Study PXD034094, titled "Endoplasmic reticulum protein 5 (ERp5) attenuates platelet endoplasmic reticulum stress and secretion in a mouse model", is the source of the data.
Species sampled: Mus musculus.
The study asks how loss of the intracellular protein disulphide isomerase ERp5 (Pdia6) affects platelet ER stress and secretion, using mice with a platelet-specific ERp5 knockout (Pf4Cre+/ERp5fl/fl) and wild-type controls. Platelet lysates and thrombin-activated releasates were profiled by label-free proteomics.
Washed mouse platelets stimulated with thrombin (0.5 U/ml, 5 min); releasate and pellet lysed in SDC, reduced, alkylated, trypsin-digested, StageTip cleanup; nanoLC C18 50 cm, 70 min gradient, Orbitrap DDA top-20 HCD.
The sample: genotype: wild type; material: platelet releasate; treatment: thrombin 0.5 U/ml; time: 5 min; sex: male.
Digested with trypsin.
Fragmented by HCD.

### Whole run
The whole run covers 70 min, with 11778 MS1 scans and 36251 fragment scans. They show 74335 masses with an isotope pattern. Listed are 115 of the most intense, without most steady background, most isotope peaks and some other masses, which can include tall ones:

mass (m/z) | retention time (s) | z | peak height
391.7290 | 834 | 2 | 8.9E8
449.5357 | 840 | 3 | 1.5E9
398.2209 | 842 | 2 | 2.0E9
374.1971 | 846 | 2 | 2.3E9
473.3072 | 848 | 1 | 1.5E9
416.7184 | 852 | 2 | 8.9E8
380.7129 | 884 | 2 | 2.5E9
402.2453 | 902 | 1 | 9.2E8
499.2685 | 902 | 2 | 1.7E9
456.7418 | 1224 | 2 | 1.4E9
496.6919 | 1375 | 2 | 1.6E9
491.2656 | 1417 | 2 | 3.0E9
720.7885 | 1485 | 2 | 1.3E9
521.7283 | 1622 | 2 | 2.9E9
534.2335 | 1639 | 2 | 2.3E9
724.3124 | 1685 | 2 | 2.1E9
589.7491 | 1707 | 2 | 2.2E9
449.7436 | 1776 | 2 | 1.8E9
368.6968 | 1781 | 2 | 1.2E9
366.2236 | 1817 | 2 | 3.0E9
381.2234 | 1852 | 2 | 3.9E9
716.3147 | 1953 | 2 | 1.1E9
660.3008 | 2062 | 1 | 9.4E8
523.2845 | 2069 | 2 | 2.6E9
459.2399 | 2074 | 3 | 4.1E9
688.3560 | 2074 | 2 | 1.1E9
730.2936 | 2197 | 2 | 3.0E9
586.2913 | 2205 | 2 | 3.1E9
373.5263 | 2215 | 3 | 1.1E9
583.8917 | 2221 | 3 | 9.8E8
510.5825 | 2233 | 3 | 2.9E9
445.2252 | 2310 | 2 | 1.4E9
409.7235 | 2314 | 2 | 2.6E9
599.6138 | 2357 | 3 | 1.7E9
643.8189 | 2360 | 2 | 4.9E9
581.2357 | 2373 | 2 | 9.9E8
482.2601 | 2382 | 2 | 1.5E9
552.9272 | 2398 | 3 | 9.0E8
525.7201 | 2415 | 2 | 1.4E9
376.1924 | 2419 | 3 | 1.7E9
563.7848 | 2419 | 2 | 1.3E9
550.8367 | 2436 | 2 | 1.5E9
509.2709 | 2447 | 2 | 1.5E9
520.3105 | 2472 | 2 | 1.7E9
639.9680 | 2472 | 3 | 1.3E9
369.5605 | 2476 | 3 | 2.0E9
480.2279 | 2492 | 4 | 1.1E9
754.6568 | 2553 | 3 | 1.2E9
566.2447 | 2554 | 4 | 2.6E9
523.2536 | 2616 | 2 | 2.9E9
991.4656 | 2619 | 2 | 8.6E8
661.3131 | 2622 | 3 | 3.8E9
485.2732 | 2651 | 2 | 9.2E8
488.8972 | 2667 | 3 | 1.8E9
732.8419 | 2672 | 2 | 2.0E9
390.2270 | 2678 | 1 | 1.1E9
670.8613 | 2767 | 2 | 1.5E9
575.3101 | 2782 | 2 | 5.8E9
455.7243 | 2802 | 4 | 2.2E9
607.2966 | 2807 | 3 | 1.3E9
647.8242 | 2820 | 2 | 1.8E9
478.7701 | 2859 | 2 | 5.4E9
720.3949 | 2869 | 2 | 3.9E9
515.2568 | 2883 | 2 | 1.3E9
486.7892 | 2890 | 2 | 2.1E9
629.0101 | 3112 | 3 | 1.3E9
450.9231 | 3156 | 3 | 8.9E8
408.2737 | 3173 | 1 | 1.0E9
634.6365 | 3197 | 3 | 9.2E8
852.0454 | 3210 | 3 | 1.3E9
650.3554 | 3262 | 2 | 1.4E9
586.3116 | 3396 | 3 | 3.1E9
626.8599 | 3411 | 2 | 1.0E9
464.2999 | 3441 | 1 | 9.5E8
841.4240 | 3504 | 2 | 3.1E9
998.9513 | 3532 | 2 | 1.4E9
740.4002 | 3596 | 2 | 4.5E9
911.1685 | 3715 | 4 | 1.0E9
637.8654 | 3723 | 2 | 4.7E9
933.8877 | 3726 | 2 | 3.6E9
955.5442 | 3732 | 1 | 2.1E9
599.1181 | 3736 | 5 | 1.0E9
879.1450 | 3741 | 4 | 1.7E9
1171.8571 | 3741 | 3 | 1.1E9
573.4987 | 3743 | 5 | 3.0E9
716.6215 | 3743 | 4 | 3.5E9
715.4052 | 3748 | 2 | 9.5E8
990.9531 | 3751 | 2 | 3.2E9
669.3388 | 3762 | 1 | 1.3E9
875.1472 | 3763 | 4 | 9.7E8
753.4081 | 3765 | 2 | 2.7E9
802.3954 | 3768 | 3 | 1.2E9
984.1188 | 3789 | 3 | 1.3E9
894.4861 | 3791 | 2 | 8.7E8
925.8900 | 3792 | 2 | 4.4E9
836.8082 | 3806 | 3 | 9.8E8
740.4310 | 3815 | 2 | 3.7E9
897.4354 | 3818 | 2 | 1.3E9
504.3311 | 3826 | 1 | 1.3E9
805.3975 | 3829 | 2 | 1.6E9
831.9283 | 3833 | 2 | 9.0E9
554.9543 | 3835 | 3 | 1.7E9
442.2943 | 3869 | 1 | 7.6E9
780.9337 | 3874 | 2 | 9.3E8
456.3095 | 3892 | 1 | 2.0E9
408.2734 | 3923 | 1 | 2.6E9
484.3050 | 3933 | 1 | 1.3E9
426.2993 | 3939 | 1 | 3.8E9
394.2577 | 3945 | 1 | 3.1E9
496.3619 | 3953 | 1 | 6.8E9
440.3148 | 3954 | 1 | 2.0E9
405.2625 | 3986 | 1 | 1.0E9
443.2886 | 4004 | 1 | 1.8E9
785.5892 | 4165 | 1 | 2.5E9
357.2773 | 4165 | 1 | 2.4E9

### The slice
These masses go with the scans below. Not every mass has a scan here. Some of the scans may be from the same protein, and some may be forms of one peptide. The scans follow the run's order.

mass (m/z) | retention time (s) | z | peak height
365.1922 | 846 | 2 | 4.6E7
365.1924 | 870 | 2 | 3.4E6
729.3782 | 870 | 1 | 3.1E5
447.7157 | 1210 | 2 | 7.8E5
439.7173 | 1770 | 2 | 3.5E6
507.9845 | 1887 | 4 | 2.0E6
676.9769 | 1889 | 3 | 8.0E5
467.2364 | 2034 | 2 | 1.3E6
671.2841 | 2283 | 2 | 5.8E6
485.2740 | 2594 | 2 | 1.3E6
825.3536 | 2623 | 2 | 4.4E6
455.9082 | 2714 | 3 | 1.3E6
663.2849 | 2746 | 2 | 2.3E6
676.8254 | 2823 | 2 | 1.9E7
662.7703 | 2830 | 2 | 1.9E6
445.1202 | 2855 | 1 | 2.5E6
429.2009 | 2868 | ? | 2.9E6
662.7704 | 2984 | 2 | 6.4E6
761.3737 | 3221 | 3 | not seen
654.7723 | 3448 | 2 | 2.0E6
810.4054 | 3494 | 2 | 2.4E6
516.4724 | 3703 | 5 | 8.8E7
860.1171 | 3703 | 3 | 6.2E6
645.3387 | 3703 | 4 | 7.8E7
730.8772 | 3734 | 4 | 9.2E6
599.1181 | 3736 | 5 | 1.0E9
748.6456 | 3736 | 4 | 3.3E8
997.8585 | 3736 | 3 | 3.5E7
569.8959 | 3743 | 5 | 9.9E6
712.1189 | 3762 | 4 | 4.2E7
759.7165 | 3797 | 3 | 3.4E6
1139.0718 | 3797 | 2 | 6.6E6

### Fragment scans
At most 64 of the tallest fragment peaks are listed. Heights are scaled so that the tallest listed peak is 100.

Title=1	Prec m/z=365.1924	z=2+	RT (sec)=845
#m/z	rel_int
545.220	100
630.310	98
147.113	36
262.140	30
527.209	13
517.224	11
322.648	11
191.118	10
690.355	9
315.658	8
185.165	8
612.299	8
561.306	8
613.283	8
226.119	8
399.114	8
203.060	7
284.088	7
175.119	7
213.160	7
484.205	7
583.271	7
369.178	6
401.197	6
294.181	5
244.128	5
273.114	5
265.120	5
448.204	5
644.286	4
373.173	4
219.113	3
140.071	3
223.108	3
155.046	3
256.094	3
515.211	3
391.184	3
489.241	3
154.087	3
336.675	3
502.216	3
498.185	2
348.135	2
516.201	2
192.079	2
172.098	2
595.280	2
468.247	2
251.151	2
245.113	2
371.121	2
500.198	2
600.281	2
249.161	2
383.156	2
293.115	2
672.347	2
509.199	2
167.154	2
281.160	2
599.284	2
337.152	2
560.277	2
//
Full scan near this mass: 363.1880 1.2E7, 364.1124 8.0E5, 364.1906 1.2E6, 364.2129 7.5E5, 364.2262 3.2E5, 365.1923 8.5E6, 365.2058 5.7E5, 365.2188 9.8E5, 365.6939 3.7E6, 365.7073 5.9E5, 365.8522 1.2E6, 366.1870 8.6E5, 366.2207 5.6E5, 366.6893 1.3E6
Peptide candidates:
  VLS[Dehydrated]GEDK	90%
Protein: Hemoglobin subunit alpha (Hba, P01942) (or a close relative)
Annotated peaks:
y1 147.113
y2 262.140
y3 391.184
y4 448.204
y5 517.224
y6 630.310
y6++ 315.658
b2 213.160
b5 468.247
b6 583.271
y2-H2O 244.128
y2-NH3 245.113
y3-H2O 373.173
y5-NH3 500.198
y6-H2O 612.299
y6-NH3 613.283
a2 185.165
int(S[Dehydrated]GE) 256.094
int(LS[Dehydrated]GE) 369.178
int(S[Dehydrated]GED) 371.121

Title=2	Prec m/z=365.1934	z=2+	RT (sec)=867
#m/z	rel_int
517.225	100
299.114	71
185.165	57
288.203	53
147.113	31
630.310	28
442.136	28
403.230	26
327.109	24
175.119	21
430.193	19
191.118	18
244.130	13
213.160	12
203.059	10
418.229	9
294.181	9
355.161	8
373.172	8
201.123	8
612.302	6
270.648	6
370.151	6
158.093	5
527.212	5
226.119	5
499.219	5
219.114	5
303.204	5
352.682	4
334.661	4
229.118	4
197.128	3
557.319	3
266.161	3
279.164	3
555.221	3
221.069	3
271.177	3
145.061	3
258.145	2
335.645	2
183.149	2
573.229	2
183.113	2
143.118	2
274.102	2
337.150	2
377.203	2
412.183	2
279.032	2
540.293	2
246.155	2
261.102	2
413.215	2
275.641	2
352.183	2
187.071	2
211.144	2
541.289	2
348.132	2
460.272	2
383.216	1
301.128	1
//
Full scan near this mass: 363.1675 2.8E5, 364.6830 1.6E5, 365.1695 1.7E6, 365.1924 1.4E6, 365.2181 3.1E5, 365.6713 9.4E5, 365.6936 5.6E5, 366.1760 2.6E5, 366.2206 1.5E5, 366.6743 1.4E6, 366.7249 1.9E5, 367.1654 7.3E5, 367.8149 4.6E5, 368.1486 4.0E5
The same precursor as scan 1 and at about the same time. A modification may sit on another residue here, which would move the fragments between the two sites. Recurring here: that scan's b2, y1, y5 and y6.
Peptide candidates:
  VLSGED[Dehydrated]K	90%
Protein: Hemoglobin subunit alpha (Hba, P01942) (or a close relative)
Annotated peaks:
y1 147.113
y2 244.130
y3 373.172
y4 430.193
y5 517.225
y6 630.310
b2 213.160
y2-H2O 226.119
y3-H2O 355.161
y4-H2O 412.183
y5-H2O 499.219
y6-H2O 612.302
a2 185.165
int(SG) 145.061
int(LS-H2O) 183.113
int(GE) 187.071
int(LS) 201.123
int(LSG) 258.145
int(SGE) 274.102

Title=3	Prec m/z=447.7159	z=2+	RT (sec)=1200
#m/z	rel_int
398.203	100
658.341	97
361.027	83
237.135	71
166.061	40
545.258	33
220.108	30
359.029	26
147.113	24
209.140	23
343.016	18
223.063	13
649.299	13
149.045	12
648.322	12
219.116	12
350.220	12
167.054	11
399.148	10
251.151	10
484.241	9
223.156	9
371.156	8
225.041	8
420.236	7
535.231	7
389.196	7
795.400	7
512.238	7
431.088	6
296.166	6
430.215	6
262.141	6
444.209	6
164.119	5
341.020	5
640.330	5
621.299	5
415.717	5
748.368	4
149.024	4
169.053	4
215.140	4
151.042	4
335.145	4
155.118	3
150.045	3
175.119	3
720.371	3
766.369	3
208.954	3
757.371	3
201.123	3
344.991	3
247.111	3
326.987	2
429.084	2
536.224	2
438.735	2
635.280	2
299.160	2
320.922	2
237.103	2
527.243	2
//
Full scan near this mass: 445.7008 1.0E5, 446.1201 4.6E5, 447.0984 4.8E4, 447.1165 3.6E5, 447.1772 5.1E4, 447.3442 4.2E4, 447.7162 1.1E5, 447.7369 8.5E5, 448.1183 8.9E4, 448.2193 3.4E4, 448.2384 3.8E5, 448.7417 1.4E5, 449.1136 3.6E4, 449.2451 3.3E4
Peptide candidates:
  M[Oxidation]VLSGEDK	90%
Protein: Hemoglobin subunit alpha (Hba, P01942) (or a close relative)
Annotated peaks:
y1 147.113
y2 262.141
y5 535.231
y6 648.322
b2 247.111
a2 219.116
p-CH4SO++ 415.717

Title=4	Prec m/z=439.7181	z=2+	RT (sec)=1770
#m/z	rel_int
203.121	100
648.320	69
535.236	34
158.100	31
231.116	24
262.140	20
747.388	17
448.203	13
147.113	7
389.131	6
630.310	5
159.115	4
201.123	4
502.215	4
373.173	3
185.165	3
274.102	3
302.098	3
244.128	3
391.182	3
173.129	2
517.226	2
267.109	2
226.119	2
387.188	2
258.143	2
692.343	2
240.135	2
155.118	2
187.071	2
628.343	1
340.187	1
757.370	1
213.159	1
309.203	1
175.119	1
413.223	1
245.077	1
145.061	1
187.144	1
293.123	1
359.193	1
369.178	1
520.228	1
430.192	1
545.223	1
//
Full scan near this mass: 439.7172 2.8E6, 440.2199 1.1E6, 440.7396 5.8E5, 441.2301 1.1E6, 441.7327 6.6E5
Against scan 3, this peptide measures about 16.00 Da lighter. Shared peaks include that scan's y1, y2, y5 and y6. Moved by the same mass: scan 3's b2 to 231.116.
Peptide candidates:
  MVLSGEDK	99%
Protein: Hemoglobin subunit alpha (Hba, P01942) (or a close relative)
Annotated peaks:
y1 147.113
y2 262.140
y3 391.182
y4 448.203
y5 535.236
y6 648.320
y7 747.388
b2 231.116
y2-H2O 244.128
y3-H2O 373.173
y4-H2O 430.192
y5-H2O 517.226
y6-H2O 630.310
b4-H2O 413.223
a2 203.121
int(SG) 145.061
int(LS-CO) 173.129
int(VL-CO) 185.165
int(GE) 187.071
int(LS) 201.123
int(VL) 213.159
int(LSG-H2O) 240.135
int(ED) 245.077
int(LSG) 258.143
int(SGE) 274.102
int(GED) 302.098
int(LSGE) 387.188
int(SGED) 389.131

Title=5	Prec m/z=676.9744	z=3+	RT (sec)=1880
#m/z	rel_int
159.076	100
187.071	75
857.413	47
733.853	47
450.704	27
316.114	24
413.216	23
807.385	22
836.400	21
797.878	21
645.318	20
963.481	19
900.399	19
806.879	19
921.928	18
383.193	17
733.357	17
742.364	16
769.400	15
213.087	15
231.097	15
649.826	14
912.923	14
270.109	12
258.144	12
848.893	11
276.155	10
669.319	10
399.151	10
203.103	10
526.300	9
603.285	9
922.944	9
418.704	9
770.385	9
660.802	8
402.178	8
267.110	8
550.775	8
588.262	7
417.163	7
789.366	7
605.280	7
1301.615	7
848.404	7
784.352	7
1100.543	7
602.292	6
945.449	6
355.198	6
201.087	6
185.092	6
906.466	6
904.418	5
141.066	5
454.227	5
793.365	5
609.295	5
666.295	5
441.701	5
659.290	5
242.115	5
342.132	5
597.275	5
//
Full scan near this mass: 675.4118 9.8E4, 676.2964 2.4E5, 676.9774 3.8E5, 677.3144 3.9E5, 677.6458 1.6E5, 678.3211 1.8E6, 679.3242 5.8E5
Peptide candidates:
  DAETEQGPTHGHGWLHEK	99%
Protein: Kininogen-1 (Kng1, O08677)
Annotated peaks:
y2 276.155
y3 413.216
y4 526.300
y6 769.400
y7 906.466
y8 963.481
y9 1100.543
y9++ 550.775
y11++ 649.826
y13++ 742.364
y14++ 806.879
y15++ 857.413
y16++ 921.928
b2 187.071
b3 316.114
b4 417.163
y2-H2O 258.144
y13-H2O++ 733.357
y13-NH3++ 733.853
y14-H2O++ 797.878
y15-H2O++ 848.404
y15-NH3++ 848.893
y16-H2O++ 912.923
b4-H2O 399.151
a2 159.076
int(AE) 201.087
int(ET-CO) 203.103
int(ET-H2O) 213.087
int(ET) 231.097
int(HE) 267.110
y14++ M+1 807.385

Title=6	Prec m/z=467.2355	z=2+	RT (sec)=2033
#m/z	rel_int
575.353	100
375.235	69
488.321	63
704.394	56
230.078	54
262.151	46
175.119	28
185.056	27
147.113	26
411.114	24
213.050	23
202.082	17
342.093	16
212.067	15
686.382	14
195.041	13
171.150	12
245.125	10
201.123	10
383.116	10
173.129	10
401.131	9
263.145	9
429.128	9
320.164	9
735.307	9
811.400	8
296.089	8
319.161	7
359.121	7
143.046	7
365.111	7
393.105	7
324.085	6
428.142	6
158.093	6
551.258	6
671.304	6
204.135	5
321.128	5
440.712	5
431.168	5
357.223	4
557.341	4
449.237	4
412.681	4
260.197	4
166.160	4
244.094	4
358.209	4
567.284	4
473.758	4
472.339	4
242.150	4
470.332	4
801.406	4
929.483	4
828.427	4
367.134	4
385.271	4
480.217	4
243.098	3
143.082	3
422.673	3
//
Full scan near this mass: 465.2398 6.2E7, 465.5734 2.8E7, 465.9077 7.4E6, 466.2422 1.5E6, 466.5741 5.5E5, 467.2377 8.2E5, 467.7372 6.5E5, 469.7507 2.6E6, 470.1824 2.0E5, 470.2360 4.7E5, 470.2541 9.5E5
Peptide candidates:
  DNESLISR	99%
Protein: Acetylcholinesterase (Ache, P21836)
Annotated peaks:
y1 175.119
y2 262.151
y3 375.235
y4 488.321
y5 575.353
y6 704.394
b2 230.078
b3 359.121
y1-NH3 158.093
y2-NH3 245.125
y3-H2O 357.223
y3-NH3 358.209
y5-H2O 557.341
y6-H2O 686.382
y7-NH3 801.406
b2-H2O 212.067
b2-NH3 213.050
b3-NH3 342.093
b4-H2O 428.142
b4-NH3 429.128
a2 202.082
int(SL-CO) 173.129
int(SL) 201.123
int(NE) 244.094

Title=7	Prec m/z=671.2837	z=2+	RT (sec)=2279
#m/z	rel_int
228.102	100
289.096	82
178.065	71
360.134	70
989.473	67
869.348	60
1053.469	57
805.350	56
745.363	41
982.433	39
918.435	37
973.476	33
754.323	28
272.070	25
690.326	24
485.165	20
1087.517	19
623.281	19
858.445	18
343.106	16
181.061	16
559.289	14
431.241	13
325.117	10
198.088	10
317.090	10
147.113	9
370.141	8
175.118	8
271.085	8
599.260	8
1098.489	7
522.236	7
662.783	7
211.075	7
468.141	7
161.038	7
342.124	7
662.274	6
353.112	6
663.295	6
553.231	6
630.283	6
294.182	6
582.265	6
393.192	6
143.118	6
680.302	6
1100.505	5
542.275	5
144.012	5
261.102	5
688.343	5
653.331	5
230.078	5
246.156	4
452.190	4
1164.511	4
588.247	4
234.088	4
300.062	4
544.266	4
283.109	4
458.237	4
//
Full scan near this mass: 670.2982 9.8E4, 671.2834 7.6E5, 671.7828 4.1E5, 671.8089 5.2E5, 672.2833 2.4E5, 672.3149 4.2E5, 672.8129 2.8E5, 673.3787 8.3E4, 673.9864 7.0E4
Peptide candidates:
  C[Carbamidomethyl]QALDMTEM[Oxidation]AR	99%
Protein: Kininogen-1 (Kng1, O08677)
Annotated peaks:
y1 175.118
y2 246.156
y3 393.192
y4 522.236
y5 623.281
y6 754.323
y7 869.348
y8 982.433
y9 1053.469
b2 289.096
b3 360.134
b5 588.247
y4-CH4SO 458.237
y6-CH4SO 690.326
y7-CH4SO 805.350
y8-CH4SO 918.435
y9-CH4SO 989.473
y10-NH3 1164.511
y10-H2O++ 582.265
b2-H2O 271.085
b2-NH3 272.070
b3-H2O 342.124
b3-NH3 343.106
a2 261.102
p-H2O++ 662.274

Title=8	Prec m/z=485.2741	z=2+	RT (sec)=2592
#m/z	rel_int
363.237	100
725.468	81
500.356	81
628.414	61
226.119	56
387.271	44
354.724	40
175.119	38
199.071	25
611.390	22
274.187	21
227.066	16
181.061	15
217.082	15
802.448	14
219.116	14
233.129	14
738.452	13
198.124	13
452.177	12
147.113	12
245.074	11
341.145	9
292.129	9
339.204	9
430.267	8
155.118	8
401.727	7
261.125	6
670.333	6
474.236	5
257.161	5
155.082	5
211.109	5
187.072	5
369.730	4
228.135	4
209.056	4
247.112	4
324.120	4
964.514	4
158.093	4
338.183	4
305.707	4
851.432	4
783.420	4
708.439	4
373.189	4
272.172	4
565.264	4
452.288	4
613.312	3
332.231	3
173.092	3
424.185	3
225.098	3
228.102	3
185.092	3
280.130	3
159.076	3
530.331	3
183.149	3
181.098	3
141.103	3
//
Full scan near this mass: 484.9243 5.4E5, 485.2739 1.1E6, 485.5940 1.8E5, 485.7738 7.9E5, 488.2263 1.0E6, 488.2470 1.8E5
Peptide candidates:
  EDPQLLVR	90%
Protein: Acetylcholinesterase (Ache, P21836)
Annotated peaks:
y1 175.119
y2 274.187
y3 387.271
y4 500.356
y5 628.414
y6 725.468
y6++ 363.237
b2 245.074
y1-NH3 158.093
y2-NH3 257.161
y5-NH3 611.390
y6-NH3 708.439
y6-NH3++ 354.724
b2-H2O 227.066
b3-H2O 324.120
b4-H2O 452.177
b5-H2O 565.264
a2 217.082
int(PQ-CO) 198.124
int(PQ) 226.119
int(PQL) 339.204
int(DPQ) 341.145
int(PQLL) 452.288

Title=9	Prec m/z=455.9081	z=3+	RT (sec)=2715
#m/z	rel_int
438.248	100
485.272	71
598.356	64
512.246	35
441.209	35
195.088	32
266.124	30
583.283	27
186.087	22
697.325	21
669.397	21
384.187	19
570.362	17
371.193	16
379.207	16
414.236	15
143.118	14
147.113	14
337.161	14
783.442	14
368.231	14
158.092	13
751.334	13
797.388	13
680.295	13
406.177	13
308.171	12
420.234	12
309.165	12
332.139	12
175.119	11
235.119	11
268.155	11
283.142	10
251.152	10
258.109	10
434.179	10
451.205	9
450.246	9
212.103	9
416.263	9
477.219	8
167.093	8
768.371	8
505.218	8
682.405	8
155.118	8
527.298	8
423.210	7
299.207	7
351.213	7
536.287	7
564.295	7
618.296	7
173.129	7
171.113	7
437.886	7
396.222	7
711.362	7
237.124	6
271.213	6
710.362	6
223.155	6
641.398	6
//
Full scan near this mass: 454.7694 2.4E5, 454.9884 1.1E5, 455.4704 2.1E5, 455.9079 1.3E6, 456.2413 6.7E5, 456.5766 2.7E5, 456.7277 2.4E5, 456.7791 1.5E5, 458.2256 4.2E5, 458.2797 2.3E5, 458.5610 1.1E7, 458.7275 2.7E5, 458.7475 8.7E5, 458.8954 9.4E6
Peptide candidates:
  KVADALANAAGHLD	99%
Protein: a variant or close relative of Hemoglobin subunit alpha (Hba, P01942)
Annotated peaks:
y3 384.187
y4 441.209
y5 512.246
y6 583.283
y7 697.325
y8 768.371
b3 299.207
b4 414.236
b5 485.272
b6 598.356
b7 669.397
b8 783.442
y4-H2O++ 212.103
y6-H2O++ 283.142
y7-NH3 680.295
y8-NH3 751.334
b4-H2O 396.222
a3 271.213
a6 570.362
a7 641.398
int(ADA) 258.109
int(AGH) 266.124
int(GHL) 308.171
int(AAGH) 337.161
int(ADAL) 371.193
int(AGHL) 379.207

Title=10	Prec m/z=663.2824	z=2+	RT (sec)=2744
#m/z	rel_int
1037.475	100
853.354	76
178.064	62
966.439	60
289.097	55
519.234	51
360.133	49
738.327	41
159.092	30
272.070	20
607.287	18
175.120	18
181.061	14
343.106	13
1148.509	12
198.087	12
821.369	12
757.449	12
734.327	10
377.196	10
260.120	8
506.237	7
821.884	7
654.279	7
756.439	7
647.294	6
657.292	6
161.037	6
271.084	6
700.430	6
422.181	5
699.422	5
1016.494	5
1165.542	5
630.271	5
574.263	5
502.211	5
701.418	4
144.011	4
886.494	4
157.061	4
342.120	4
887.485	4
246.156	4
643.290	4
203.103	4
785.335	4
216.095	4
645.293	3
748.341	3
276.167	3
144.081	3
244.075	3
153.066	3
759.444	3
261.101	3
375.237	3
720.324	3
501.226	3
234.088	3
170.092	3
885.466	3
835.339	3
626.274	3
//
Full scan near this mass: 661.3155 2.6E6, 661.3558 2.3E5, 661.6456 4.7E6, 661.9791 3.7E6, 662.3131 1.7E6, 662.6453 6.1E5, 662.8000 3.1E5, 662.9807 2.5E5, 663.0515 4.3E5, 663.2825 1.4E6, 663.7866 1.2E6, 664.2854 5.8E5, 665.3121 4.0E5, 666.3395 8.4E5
Relative to scan 7, this peptide measures about 16.00 Da lighter. Shared peaks include that scan's b2, b3, y1 and y2. Shifted by that mass: that scan's y3 to 377.196, y4 to 506.237, y5 to 607.287, y6 to 738.327, y7 to 853.354.
Peptide candidates:
  C[Carbamidomethyl]QALDMTEMAR	99%
Protein: Kininogen-1 (Kng1, O08677)
Annotated peaks:
y1 175.120
y2 246.156
y3 377.196
y4 506.237
y5 607.287
y6 738.327
y7 853.354
y8 966.439
y9 1037.475
y10 1165.542
b2 289.097
b3 360.133
y7-H2O 835.339
y10-NH3 1148.509
y10-H2O++ 574.263
b2-H2O 271.084
b2-NH3 272.070
b3-H2O 342.120
b3-NH3 343.106
a2 261.101
p-H2O++ 654.279
Likely interfering peptide: TTGGKDEEVVHC[Carbamidomethyl]LSAGWSSQPSC[Carbamidomethyl]R, 4+, precursor 662.80. Ions: b2 203.103, y3 422.181, y4 519.234, y5 647.294, y6 734.327, b10 1016.494

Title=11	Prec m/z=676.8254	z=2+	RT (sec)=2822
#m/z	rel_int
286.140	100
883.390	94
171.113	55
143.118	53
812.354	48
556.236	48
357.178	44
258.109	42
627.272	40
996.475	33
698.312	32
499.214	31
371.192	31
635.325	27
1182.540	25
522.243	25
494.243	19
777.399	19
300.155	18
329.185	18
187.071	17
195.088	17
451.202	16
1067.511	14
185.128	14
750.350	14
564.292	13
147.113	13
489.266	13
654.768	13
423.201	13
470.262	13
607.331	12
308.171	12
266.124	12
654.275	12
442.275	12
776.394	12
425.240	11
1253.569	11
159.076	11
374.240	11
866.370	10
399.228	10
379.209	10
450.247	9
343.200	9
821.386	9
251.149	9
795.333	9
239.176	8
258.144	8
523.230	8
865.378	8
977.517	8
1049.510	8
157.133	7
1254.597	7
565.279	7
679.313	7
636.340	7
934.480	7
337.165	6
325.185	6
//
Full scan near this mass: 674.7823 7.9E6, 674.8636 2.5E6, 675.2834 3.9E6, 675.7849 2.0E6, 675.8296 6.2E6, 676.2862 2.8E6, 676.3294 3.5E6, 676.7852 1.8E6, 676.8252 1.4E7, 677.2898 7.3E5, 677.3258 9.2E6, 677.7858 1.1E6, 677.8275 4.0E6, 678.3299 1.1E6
Peptide candidates:
  VADALANAAGHLDD	99%
Protein: a variant or close relative of Hemoglobin subunit alpha (Hba, P01942)
Annotated peaks:
y4 499.214
y5 556.236
y6 627.272
y7 698.312
y8 812.354
y9 883.390
y10 996.475
y11 1067.511
y12 1182.540
y13 1253.569
b2 171.113
b3 286.140
b4 357.178
b5 470.262
y8-NH3 795.333
y9-H2O 865.378
y9-NH3 866.370
y11-H2O 1049.510
a2 143.118
a3 258.144
a4 329.185
int(AL-CO) 157.133
int(AD-CO) 159.076
int(AL) 185.128
int(AD) 187.071
int(GH) 195.088
int(HL) 251.149
int(ADA) 258.109
int(AGH) 266.124
int(DAL) 300.155
int(GHL) 308.171
int(AAGH) 337.165
int(ADAL) 371.192
int(AGHL) 379.209
int(GHLD) 423.201

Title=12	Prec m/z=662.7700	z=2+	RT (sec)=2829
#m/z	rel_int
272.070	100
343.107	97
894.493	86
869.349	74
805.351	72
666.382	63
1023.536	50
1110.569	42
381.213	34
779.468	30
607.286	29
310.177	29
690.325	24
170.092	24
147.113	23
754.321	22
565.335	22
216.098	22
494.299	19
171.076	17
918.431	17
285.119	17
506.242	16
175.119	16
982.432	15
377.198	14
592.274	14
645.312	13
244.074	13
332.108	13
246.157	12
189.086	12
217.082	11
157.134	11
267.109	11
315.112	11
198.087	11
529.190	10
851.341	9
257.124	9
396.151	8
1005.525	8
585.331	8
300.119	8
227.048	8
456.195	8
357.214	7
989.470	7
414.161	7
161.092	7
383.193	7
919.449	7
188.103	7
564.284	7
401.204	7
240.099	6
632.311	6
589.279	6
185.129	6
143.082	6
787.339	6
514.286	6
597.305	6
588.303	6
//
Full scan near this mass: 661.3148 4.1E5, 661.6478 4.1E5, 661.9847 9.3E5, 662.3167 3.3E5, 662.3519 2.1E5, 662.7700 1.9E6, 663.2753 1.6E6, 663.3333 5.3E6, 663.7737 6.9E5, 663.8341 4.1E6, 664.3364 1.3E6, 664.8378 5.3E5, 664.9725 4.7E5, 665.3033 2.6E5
Against scan 7, this peptide measures about 17.03 Da lighter. Recurring here: scan 7's y1, y2, y6, y7 and y8. Shifted by that mass: that scan's b2 to 272.070, b3 to 343.107.
Peptide candidates:
  C[Carbamidomethyl]Q[Ammonia-loss]ALDM[Oxidation]TEMAR	75%
Protein: Kininogen-1 (Kng1, O08677), if the peptide is right
Annotated peaks:
y1 175.119
y2 246.157
y3 377.198
y4 506.242
y5 607.286
y6 754.321
y7 869.349
y8 982.432
b2 272.070
b3 343.107
b4 456.195
y5-H2O 589.279
y6-CH4SO 690.325
y7-CH4SO 805.351
y7-H2O 851.341
y8-CH4SO 918.431
y9-CH4SO 989.470
a2 244.074
a3 315.112

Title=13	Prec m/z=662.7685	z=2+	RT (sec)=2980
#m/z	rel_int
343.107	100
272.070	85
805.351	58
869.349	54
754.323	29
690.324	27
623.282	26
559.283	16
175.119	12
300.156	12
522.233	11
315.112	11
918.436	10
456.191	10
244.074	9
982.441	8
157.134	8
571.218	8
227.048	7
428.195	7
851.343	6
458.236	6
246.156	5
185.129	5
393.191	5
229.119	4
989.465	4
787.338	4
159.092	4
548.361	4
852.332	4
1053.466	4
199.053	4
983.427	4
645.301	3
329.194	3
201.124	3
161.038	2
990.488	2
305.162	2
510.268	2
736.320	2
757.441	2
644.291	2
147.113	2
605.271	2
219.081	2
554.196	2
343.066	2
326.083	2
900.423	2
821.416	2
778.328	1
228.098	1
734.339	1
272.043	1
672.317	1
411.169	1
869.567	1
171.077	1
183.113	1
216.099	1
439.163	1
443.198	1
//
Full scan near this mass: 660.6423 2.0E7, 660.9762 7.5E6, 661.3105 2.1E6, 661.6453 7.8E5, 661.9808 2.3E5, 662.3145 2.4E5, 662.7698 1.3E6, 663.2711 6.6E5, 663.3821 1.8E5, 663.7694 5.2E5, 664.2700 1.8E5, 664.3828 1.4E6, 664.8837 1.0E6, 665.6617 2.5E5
Relative to scan 7, the neutral mass is about 17.03 Da lighter. Shared peaks include that scan's y2, y3, y4, y5, y6, y7, y8 and y9. Shifted by that mass: that scan's b2 to 272.070, b3 to 343.107, b5 to 571.218.
Peptide candidates:
  C[Carbamidomethyl]Q[Ammonia-loss]ALDMTEM[Oxidation]AR	90%
Protein: Kininogen-1 (Kng1, O08677)
Annotated peaks:
y1 175.119
y2 246.156
y3 393.191
y4 522.233
y5 623.282
y6 754.323
y7 869.349
y8 982.441
y9 1053.466
b2 272.070
b3 343.107
b4 456.191
b5 571.218
y3-CH4SO 329.194
y4-CH4SO 458.236
y5-CH4SO 559.283
y5-H2O 605.271
y6-CH4SO 690.324
y7-CH4SO 805.351
y7-H2O 851.343
y8-CH4SO 918.436
y9-CH4SO 989.465
b3-NH3 326.083
b4-NH3 439.163
b5-NH3 554.196
a2 244.074
a3 315.112
a4 428.195
int(AL-CO) 157.134
int(AL) 185.129
int(LD-CO) 201.124
int(M[Oxidation]A) 219.081
int(LD) 229.119
int(ALD) 300.156

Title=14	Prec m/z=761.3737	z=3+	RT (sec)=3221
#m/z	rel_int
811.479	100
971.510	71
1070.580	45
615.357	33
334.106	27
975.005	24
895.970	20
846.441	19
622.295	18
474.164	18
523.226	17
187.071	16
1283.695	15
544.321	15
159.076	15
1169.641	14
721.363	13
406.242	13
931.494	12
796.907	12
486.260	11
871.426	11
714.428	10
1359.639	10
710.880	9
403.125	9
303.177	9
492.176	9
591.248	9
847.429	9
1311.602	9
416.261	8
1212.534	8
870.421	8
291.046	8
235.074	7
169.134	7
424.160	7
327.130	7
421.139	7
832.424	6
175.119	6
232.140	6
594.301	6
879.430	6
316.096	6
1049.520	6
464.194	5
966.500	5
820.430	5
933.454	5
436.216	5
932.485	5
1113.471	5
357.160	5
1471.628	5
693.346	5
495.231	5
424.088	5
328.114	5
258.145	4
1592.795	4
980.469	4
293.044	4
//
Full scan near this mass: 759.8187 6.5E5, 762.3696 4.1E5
Peptide candidates:
  DAM[Oxidation]SAVVGDHNVVC[Carbamidomethyl]PVAQLAGR	99%
Protein: Acetylcholinesterase (Ache, P21836)
Annotated peaks:
y1 175.119
y2 232.140
y3 303.177
y4 416.261
y5 544.321
y6 615.357
y7 714.428
y8 811.479
y8++ 406.242
y9 971.510
y9++ 486.260
y10 1070.580
y11 1169.641
y12 1283.695
y13++ 710.880
y15 1592.795
y15++ 796.907
y16++ 846.441
y17++ 895.970
y18++ 931.494
y19++ 975.005
b2 187.071
b3 334.106
b4 421.139
b5 492.176
b6 591.248
b11 1113.471
b12 1212.534
b13 1311.602
b14 1471.628
y19-NH3++ 966.500
b3-H2O 316.096
b4-H2O 403.125
b5-H2O 474.164
a2 159.076
int(M[Oxidation]S) 235.074
int(SAV) 258.145
int(VC[Carbamidomethyl]P) 357.160
int(GDHN) 424.160

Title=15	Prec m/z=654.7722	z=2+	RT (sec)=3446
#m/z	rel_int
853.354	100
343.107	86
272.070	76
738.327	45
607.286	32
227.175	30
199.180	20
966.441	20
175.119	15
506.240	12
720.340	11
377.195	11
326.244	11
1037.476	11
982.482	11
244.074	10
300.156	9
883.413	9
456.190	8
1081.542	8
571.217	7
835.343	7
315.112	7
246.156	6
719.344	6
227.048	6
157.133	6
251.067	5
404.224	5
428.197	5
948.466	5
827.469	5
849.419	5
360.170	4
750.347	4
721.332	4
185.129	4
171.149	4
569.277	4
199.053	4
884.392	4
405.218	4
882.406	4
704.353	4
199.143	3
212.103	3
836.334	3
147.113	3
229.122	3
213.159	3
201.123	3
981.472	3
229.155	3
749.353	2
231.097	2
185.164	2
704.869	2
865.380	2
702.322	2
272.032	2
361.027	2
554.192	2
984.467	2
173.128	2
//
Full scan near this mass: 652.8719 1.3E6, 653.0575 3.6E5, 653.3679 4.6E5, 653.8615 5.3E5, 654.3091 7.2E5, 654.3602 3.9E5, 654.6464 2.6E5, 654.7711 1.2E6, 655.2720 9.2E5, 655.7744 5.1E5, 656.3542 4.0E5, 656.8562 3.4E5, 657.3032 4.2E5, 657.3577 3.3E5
Against scan 13, this peptide measures about 15.99 Da lighter. Shared peaks include scan 13's b2, b3, b4, b5, y1 and y2. Shifted by that mass: scan 13's y3 to 377.195, y4 to 506.240, y5 to 607.286, y6 to 738.327, y7 to 853.354.
Peptide candidates:
  C[Carbamidomethyl]Q[Ammonia-loss]ALDMTEMAR	90%
Protein: Kininogen-1 (Kng1, O08677)
Annotated peaks:
y1 175.119
y2 246.156
y3 377.195
y4 506.240
y5 607.286
y6 738.327
y7 853.354
y8 966.441
y9 1037.476
b2 272.070
b3 343.107
b4 456.190
b5 571.217
y3-NH3 360.170
y7-H2O 835.343
y7-NH3 836.334
b5-NH3 554.192
a2 244.074
a3 315.112
a4 428.197
int(AL-CO) 157.133
int(AL) 185.129
int(TE) 231.097
int(ALD) 300.156

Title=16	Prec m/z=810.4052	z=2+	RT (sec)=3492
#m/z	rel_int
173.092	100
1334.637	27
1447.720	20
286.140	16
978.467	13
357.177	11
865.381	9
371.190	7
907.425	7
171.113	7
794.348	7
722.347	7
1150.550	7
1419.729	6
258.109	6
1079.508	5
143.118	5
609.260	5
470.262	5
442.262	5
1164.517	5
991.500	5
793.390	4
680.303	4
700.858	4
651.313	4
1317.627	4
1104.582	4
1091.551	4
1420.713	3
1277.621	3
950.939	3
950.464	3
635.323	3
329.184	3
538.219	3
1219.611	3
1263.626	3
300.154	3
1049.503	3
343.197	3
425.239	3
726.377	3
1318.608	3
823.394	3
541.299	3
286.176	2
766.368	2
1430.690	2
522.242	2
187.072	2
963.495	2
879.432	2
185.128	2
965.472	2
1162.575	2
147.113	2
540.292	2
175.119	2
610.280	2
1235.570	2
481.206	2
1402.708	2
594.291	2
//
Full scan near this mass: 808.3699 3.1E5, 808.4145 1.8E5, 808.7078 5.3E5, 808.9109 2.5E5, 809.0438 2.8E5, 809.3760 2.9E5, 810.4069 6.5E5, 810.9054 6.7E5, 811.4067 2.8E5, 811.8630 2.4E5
Against scan 11, the neutral mass is about 267.16 Da heavier. Shared peaks include that scan's b2, b3, b4 and b5. Moved by the same mass: that scan's y4 to 766.368 (y7 here), y5 to 823.394 (y8 here), y7 to 965.472 (y10 here), y8 to 1079.508 (y11 here), y9 to 1150.550 (y12 here).
Peptide candidates:
  VADALANAAGHLDDLPG	99%
Protein: a variant or close relative of Hemoglobin subunit alpha (Hba, P01942)
Annotated peaks:
y2 173.092
y3 286.176
y7 766.368
y8 823.394
y10 965.472
y11 1079.508
y12 1150.550
y13 1263.626
b2 171.113
b3 286.140
b4 357.177
b5 470.262
b6 541.299
b8 726.377
b11 991.500
b12 1104.582
b13 1219.611
b14 1334.637
b15 1447.720
b15-NH3 1430.690
a2 143.118
a4 329.184
a11 963.495
a15 1419.729
int(AL) 185.128
int(AD) 187.072
int(ADA) 258.109
int(DAL) 300.154
int(ADAL) 371.190
int(HLDD) 481.206

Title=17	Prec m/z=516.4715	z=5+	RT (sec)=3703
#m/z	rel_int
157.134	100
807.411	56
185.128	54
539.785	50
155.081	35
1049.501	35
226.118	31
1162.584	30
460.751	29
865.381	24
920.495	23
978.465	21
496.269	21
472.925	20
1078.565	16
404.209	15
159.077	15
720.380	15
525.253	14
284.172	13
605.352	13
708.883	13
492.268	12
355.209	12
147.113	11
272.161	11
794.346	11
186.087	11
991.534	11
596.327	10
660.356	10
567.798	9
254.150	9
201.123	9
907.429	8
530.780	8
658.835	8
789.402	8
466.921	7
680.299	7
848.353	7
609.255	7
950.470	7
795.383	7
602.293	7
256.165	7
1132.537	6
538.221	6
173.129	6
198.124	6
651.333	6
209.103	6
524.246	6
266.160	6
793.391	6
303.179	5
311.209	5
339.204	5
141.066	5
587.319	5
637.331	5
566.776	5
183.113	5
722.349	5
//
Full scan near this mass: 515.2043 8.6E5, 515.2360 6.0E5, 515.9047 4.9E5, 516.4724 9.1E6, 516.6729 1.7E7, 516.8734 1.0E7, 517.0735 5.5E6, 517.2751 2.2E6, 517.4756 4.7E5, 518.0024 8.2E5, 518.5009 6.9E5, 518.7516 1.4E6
Peptide candidates:
  ALANAAGHLDDLPGALSALSDLHAHK	99%
Protein: a variant or close relative of Hemoglobin subunit alpha (Hba, P01942)
Annotated peaks:
y1 147.113
y2 284.172
y3 355.209
y4 492.268
y5 605.352
y5++ 303.179
y6 720.380
y7 807.411
y7++ 404.209
y8 920.495
y8++ 460.751
y9 991.534
y9++ 496.269
y10 1078.565
y10++ 539.785
y11++ 596.327
y13++ 660.356
y14++ 708.883
y14+++ 472.925
b2 185.128
b3 256.165
b11 1049.501
b11++ 525.253
b12 1162.584
b14++ 658.835
y2-H2O 266.160
y7-H2O 789.402
y10-H2O++ 530.780
y11-H2O++ 587.319
a2 157.134
int(SA-H2O) 141.066
int(PG) 155.081
int(SA) 159.077
int(LS-CO) 173.129
int(LS-H2O) 183.113
int(AN) 186.087
int(LS) 201.123
int(HA) 209.103
int(PGA) 226.118
int(ALS-H2O) 254.150
int(ALS) 272.161
int(LPGA) 339.204

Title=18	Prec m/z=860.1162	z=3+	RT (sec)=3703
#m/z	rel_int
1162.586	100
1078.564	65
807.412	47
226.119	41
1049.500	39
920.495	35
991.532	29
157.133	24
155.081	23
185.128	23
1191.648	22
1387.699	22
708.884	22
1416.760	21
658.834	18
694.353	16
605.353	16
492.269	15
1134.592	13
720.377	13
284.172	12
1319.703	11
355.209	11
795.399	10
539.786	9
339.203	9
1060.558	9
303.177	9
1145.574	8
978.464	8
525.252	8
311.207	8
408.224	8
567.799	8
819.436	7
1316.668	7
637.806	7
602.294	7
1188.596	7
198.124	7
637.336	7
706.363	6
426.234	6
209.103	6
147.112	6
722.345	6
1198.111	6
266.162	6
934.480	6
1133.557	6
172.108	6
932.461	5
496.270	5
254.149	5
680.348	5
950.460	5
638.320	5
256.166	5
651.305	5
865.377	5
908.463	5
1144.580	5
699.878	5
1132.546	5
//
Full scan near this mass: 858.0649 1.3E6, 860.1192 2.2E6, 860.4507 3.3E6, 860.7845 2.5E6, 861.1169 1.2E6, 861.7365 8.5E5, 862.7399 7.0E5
Same neutral mass as scan 17, at another charge and at about the same time. Recurring here: that scan's y6, y7, y8, y9, y9++, y10, y10++ and y14++.
Peptide candidates:
  ALANAAGHLDDLPGALSALSDLHAHK	99%
Protein: a variant or close relative of Hemoglobin subunit alpha (Hba, P01942)
Annotated peaks:
y1 147.112
y2 284.172
y3 355.209
y4 492.269
y5 605.353
y5++ 303.177
y6 720.377
y7 807.412
y8 920.495
y9 991.532
y9++ 496.270
y10 1078.564
y10++ 539.786
y11 1191.648
y13 1319.703
y14 1416.760
y14++ 708.884
b2 185.128
b3 256.166
b8 706.363
b10 934.480
b11 1049.500
b11++ 525.252
b12 1162.586
b14 1316.668
b14++ 658.834
b15 1387.699
b15++ 694.353
y2-H2O 266.162
y10-H2O 1060.558
y14-H2O++ 699.878
y24-H2O++ 1188.596
b12-H2O 1144.580
a2 157.133
a12 1134.592
int(PG) 155.081
int(HA) 209.103
int(PGA) 226.119
int(LPGA) 339.203
int(PGALS) 426.234

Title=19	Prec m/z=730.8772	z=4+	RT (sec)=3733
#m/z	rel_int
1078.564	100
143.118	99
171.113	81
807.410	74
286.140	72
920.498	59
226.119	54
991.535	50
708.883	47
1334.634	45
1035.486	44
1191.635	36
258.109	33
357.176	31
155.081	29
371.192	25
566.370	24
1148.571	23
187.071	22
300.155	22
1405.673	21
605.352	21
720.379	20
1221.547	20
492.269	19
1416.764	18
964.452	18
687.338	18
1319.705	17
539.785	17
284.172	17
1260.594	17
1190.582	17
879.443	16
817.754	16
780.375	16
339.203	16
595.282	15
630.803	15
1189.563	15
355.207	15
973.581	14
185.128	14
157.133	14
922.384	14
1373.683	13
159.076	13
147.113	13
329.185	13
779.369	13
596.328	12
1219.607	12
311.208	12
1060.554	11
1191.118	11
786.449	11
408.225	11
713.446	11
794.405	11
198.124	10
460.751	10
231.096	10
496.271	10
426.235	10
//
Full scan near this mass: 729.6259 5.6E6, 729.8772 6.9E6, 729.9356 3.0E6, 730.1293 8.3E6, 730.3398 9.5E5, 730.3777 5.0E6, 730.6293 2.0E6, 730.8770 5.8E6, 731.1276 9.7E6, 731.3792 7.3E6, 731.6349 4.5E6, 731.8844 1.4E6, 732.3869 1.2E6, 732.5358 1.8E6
Relative to scan 18, this peptide measures about 342.15 Da heavier. Recurring here: that scan's y8, y9, y9++, y10, y10++, y13, y14 and y14++.
Peptide candidates:
  VADALANAAGH[Carbamidomethyl]LDDLPGALSALSDLHAHK	55%
  VADALANAAGHLDD[Carbamidomethyl]LPGALSALSDLHAHK	10%
The site of the modification is ambiguous.
Protein: a variant or close relative of Hemoglobin subunit alpha (Hba, P01942), if the peptide is right
Annotated peaks for the first candidate:
y1 147.113
y2 284.172
y3 355.207
y4 492.269
y5 605.352
y6 720.379
y7 807.410
y8 920.498
y8++ 460.751
y9 991.535
y9++ 496.271
y10 1078.564
y10++ 539.785
y11++ 596.328
y13 1319.705
y14 1416.764
y14++ 708.883
y24+++ 817.754
b2 171.113
b3 286.140
b4 357.176
y10-H2O 1060.554
a2 143.118
a4 329.185
int(PG) 155.081
int(AL-CO) 157.133
int(SA) 159.076
int(AL) 185.128
int(AD) 187.071
int(PGA) 226.119
int(ADA) 258.109
int(DAL) 300.155
int(LPGA) 339.203
int(ADAL) 371.192
int(PGALS) 426.235

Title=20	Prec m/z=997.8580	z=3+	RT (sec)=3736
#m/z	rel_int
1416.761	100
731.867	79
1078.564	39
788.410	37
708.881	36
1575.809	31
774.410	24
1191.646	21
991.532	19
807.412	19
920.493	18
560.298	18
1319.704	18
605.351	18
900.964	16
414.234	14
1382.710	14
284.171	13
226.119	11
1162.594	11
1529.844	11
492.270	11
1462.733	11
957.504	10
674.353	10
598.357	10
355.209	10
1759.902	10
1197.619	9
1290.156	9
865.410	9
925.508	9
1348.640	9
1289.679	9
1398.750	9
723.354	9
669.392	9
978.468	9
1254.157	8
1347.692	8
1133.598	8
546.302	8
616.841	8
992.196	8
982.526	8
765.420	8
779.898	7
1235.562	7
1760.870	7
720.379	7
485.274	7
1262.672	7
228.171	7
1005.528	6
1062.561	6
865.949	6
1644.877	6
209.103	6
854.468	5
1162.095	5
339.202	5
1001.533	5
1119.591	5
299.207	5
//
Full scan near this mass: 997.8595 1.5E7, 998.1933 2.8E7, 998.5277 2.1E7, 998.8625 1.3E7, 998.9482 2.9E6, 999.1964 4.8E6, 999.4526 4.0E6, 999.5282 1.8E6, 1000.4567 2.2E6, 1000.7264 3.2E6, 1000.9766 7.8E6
Relative to scan 18, the neutral mass is about 413.23 Da heavier. Recurring here: that scan's y7, y8, y9, y10, y11, y13, y14 and y14++. Shifted by that mass: scan 18's b2 to 598.357 (b6 here), b3 to 669.392 (b7 here), b8 to 1119.591 (b12 here), b10 to 1347.692 (b14 here), b11 to 1462.733 (b15 here).
Peptide candidates:
  KVADALANAAGHLDDLPGALSALSDLHAHK	99%
Protein: a variant or close relative of Hemoglobin subunit alpha (Hba, P01942)
Annotated peaks:
y2 284.171
y3 355.209
y4 492.270
y5 605.351
y6 720.379
y7 807.412
y8 920.493
y9 991.532
y10 1078.564
y11 1191.646
y12 1262.672
y13 1319.704
y14 1416.761
y14++ 708.881
y15 1529.844
y15++ 765.420
y16 1644.877
y17 1759.902
y19++ 1005.528
y23++ 1162.095
y24++ 1197.619
y25++ 1254.157
y26++ 1289.679
y28++ 1382.710
b2 228.171
b3 299.207
b4 414.234
b5 485.274
b6 598.357
b7 669.392
b9 854.468
b10 925.508
b11 982.526
b12 1119.591
b12++ 560.298
b13++ 616.841
b14 1347.692
b14++ 674.353
b15 1462.733
b15++ 731.867
b16 1575.809
b16++ 788.410
b19++ 900.964
b20++ 957.504
y14-H2O 1398.750
b15-NH3++ 723.354
b16-NH3++ 779.898
p-NH3+++ 992.196
int(HA) 209.103
int(PGA) 226.119
int(LPGA) 339.202
y23++ M+1 1162.594

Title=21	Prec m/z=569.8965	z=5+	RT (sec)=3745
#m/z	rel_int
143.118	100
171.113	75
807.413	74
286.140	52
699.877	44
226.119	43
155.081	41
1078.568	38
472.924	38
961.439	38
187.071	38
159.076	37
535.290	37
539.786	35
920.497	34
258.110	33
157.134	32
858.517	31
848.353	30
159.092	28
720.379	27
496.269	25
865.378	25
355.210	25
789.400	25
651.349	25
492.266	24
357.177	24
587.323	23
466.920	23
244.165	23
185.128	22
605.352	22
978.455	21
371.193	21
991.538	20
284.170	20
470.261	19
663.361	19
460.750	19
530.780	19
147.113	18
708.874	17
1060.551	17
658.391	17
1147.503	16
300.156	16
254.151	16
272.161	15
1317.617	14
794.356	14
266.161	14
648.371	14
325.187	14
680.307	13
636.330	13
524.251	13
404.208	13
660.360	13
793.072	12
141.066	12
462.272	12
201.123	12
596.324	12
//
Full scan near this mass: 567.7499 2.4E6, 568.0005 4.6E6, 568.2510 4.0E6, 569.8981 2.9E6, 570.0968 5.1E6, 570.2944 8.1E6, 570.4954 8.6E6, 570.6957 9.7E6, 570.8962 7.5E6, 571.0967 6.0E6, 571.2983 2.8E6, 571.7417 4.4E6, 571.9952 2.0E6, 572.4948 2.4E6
Peptide candidates: none found

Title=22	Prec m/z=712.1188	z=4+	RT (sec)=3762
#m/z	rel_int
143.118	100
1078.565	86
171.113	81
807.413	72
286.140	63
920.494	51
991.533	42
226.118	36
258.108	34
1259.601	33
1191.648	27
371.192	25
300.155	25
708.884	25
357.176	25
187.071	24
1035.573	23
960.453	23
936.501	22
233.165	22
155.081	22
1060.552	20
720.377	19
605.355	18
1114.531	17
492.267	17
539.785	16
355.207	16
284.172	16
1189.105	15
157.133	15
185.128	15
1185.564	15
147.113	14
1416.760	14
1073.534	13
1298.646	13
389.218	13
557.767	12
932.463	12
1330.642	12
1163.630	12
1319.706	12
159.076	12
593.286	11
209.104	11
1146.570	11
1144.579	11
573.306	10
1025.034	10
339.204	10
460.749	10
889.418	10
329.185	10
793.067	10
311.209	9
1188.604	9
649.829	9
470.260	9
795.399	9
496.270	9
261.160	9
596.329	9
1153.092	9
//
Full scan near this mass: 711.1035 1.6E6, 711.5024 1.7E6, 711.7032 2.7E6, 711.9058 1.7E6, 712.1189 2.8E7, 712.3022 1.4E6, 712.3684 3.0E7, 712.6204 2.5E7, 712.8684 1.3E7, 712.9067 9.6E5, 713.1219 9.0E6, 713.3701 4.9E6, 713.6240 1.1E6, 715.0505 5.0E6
Peptide candidates:
  VADALANAAGHLD[Dehydrated]DLPGALSALSDLHAHK	45%
  VADALANAAGHLDD[Dehydrated]LPGALSALSDLHAHK	45%
The site of the modification is ambiguous.
Protein: a variant or close relative of Hemoglobin subunit alpha (Hba, P01942)
Annotated peaks for the first candidate:
y1 147.113
y2 284.172
y3 355.207
y4 492.267
y5 605.355
y6 720.377
y7 807.413
y8 920.494
y8++ 460.749
y9 991.533
y9++ 496.270
y10 1078.565
y10++ 539.785
y11 1191.648
y11++ 596.329
y13 1319.706
y14 1416.760
y14++ 708.884
y20++ 1025.034
y21++ 1060.552
y23++ 1153.092
y24++ 1188.604
b2 171.113
b3 286.140
b4 357.176
b5 470.260
y23-NH3++ 1144.579
a2 143.118
int(PG) 155.081
int(AL-CO) 157.133
int(SA) 159.076
int(AL) 185.128
int(AD) 187.071
int(HA) 209.104
int(PGA) 226.118
int(ADA) 258.108
int(DAL) 300.155
int(LPGA) 339.204
int(ADAL) 371.192
y24++ M+1 1189.105

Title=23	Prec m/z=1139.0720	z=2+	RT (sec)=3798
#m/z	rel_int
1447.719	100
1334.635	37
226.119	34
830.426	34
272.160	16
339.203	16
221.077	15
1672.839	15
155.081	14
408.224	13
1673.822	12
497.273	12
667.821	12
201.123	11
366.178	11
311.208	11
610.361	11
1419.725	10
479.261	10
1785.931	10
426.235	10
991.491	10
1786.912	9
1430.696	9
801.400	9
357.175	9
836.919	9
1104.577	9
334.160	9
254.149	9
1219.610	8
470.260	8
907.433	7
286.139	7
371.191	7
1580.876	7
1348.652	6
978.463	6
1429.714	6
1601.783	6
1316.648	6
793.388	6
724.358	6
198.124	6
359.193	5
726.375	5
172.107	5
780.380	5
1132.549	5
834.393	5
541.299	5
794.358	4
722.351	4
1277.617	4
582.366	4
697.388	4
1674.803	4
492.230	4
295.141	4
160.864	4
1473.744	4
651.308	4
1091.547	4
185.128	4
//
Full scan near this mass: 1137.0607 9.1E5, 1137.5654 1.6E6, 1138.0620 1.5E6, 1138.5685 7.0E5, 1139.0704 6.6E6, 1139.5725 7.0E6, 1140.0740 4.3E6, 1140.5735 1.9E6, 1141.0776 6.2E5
Against scan 16, the neutral mass is about 657.33 Da heavier. The peaks in common include scan 16's b5, b6, b8, b11, b12, b13, b14 and b15. Shifted by that mass: that scan's y2 to 830.426 (y9 here).
Peptide candidates:
  VADALANAAGHLDDLPGALSALSD	99%
Protein: a variant or close relative of Hemoglobin subunit alpha (Hba, P01942)
Annotated peaks:
y2 221.077
y3 334.160
y5 492.230
y9 830.426
b3 286.139
b4 357.175
b5 470.260
b6 541.299
b8 726.375
b11 991.491
b12 1104.577
b13 1219.610
b14 1334.635
b14++ 667.821
b15 1447.719
b15++ 724.358
b17 1601.783
b17++ 801.400
b18 1672.839
b18++ 836.919
b19 1785.931
b9-NH3 780.380
b15-H2O 1429.714
b15-NH3 1430.696
a15 1419.725
int(PG) 155.081
int(AL) 185.128
int(LS) 201.123
int(PGA) 226.119
int(ALS-H2O) 254.149
int(ALS) 272.160
int(LPGA) 339.203
int(SALS) 359.193
int(HLD) 366.178
int(ADAL) 371.191
int(PGALS) 426.235
int(PGALSA) 497.273

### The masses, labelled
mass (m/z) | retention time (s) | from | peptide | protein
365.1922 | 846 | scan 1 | VLS[Dehydrated]GEDK | Hba (or a close relative)
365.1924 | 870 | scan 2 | VLSGED[Dehydrated]K | Hba (or a close relative)
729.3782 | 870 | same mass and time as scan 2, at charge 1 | VLSGED[Dehydrated]K | Hba (or a close relative)
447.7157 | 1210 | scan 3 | M[Oxidation]VLSGEDK | Hba (or a close relative)
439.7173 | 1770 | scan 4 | MVLSGEDK | Hba (or a close relative)
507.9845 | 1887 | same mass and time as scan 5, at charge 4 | DAETEQGPTHGHGWLHEK | Kng1
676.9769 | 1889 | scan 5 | DAETEQGPTHGHGWLHEK | Kng1
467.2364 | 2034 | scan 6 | DNESLISR | Ache
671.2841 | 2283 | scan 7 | C[Carbamidomethyl]QALDMTEM[Oxidation]AR | Kng1
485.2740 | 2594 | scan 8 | EDPQLLVR | Ache
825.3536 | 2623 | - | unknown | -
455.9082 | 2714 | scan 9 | KVADALANAAGHLD | a variant or close relative of Hba
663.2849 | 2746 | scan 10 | C[Carbamidomethyl]QALDMTEMAR | Kng1
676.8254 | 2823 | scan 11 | VADALANAAGHLDD | a variant or close relative of Hba
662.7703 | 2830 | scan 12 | C[Carbamidomethyl]Q[Ammonia-loss]ALDM[Oxidation]TEMAR (uncertain) | Kng1, if the peptide is right
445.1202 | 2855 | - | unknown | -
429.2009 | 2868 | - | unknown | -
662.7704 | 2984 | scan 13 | C[Carbamidomethyl]Q[Ammonia-loss]ALDMTEM[Oxidation]AR | Kng1
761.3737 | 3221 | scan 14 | DAM[Oxidation]SAVVGDHNVVC[Carbamidomethyl]PVAQLAGR | Ache
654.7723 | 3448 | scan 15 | C[Carbamidomethyl]Q[Ammonia-loss]ALDMTEMAR | Kng1
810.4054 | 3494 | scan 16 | VADALANAAGHLDDLPG | a variant or close relative of Hba
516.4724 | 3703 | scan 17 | ALANAAGHLDDLPGALSALSDLHAHK | a variant or close relative of Hba
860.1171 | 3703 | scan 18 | ALANAAGHLDDLPGALSALSDLHAHK | a variant or close relative of Hba
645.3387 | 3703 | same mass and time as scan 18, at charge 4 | ALANAAGHLDDLPGALSALSDLHAHK | a variant or close relative of Hba
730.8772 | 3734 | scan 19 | VADALANAAGH[Carbamidomethyl]LDDLPGALSALSDLHAHK (uncertain) | a variant or close relative of Hba, if the peptide is right
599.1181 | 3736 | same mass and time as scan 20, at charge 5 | KVADALANAAGHLDDLPGALSALSDLHAHK | a variant or close relative of Hba
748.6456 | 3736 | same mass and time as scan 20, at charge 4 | KVADALANAAGHLDDLPGALSALSDLHAHK | a variant or close relative of Hba
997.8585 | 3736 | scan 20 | KVADALANAAGHLDDLPGALSALSDLHAHK | a variant or close relative of Hba
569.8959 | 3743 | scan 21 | unknown | -
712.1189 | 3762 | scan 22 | VADALANAAGHLD[Dehydrated]DLPGALSALSDLHAHK (site uncertain) | a variant or close relative of Hba
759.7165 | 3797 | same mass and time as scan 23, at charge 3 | VADALANAAGHLDDLPGALSALSD | a variant or close relative of Hba
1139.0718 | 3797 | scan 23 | VADALANAAGHLDDLPGALSALSD | a variant or close relative of Hba

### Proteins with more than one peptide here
- Scans 1, 2, 3, 4, 9, 11, 16, 17, 18, 20, 22 and 23: 9 peptides of Hemoglobin subunit alpha (Hba, P01942) or of its close relatives. Scan 19 may belong here too.
- Scans 5, 7, 10, 13 and 15: 2 peptides of Kininogen-1 (Kng1, O08677). These scans cover residues 369-379 and 414-431 of its 661 residues. Scan 12 may belong here too.
- Scans 6, 8 and 14: 3 peptides of Acetylcholinesterase (Ache, P21836). These scans cover residues 35-42, 380-387 and 427-448 of its 614 residues.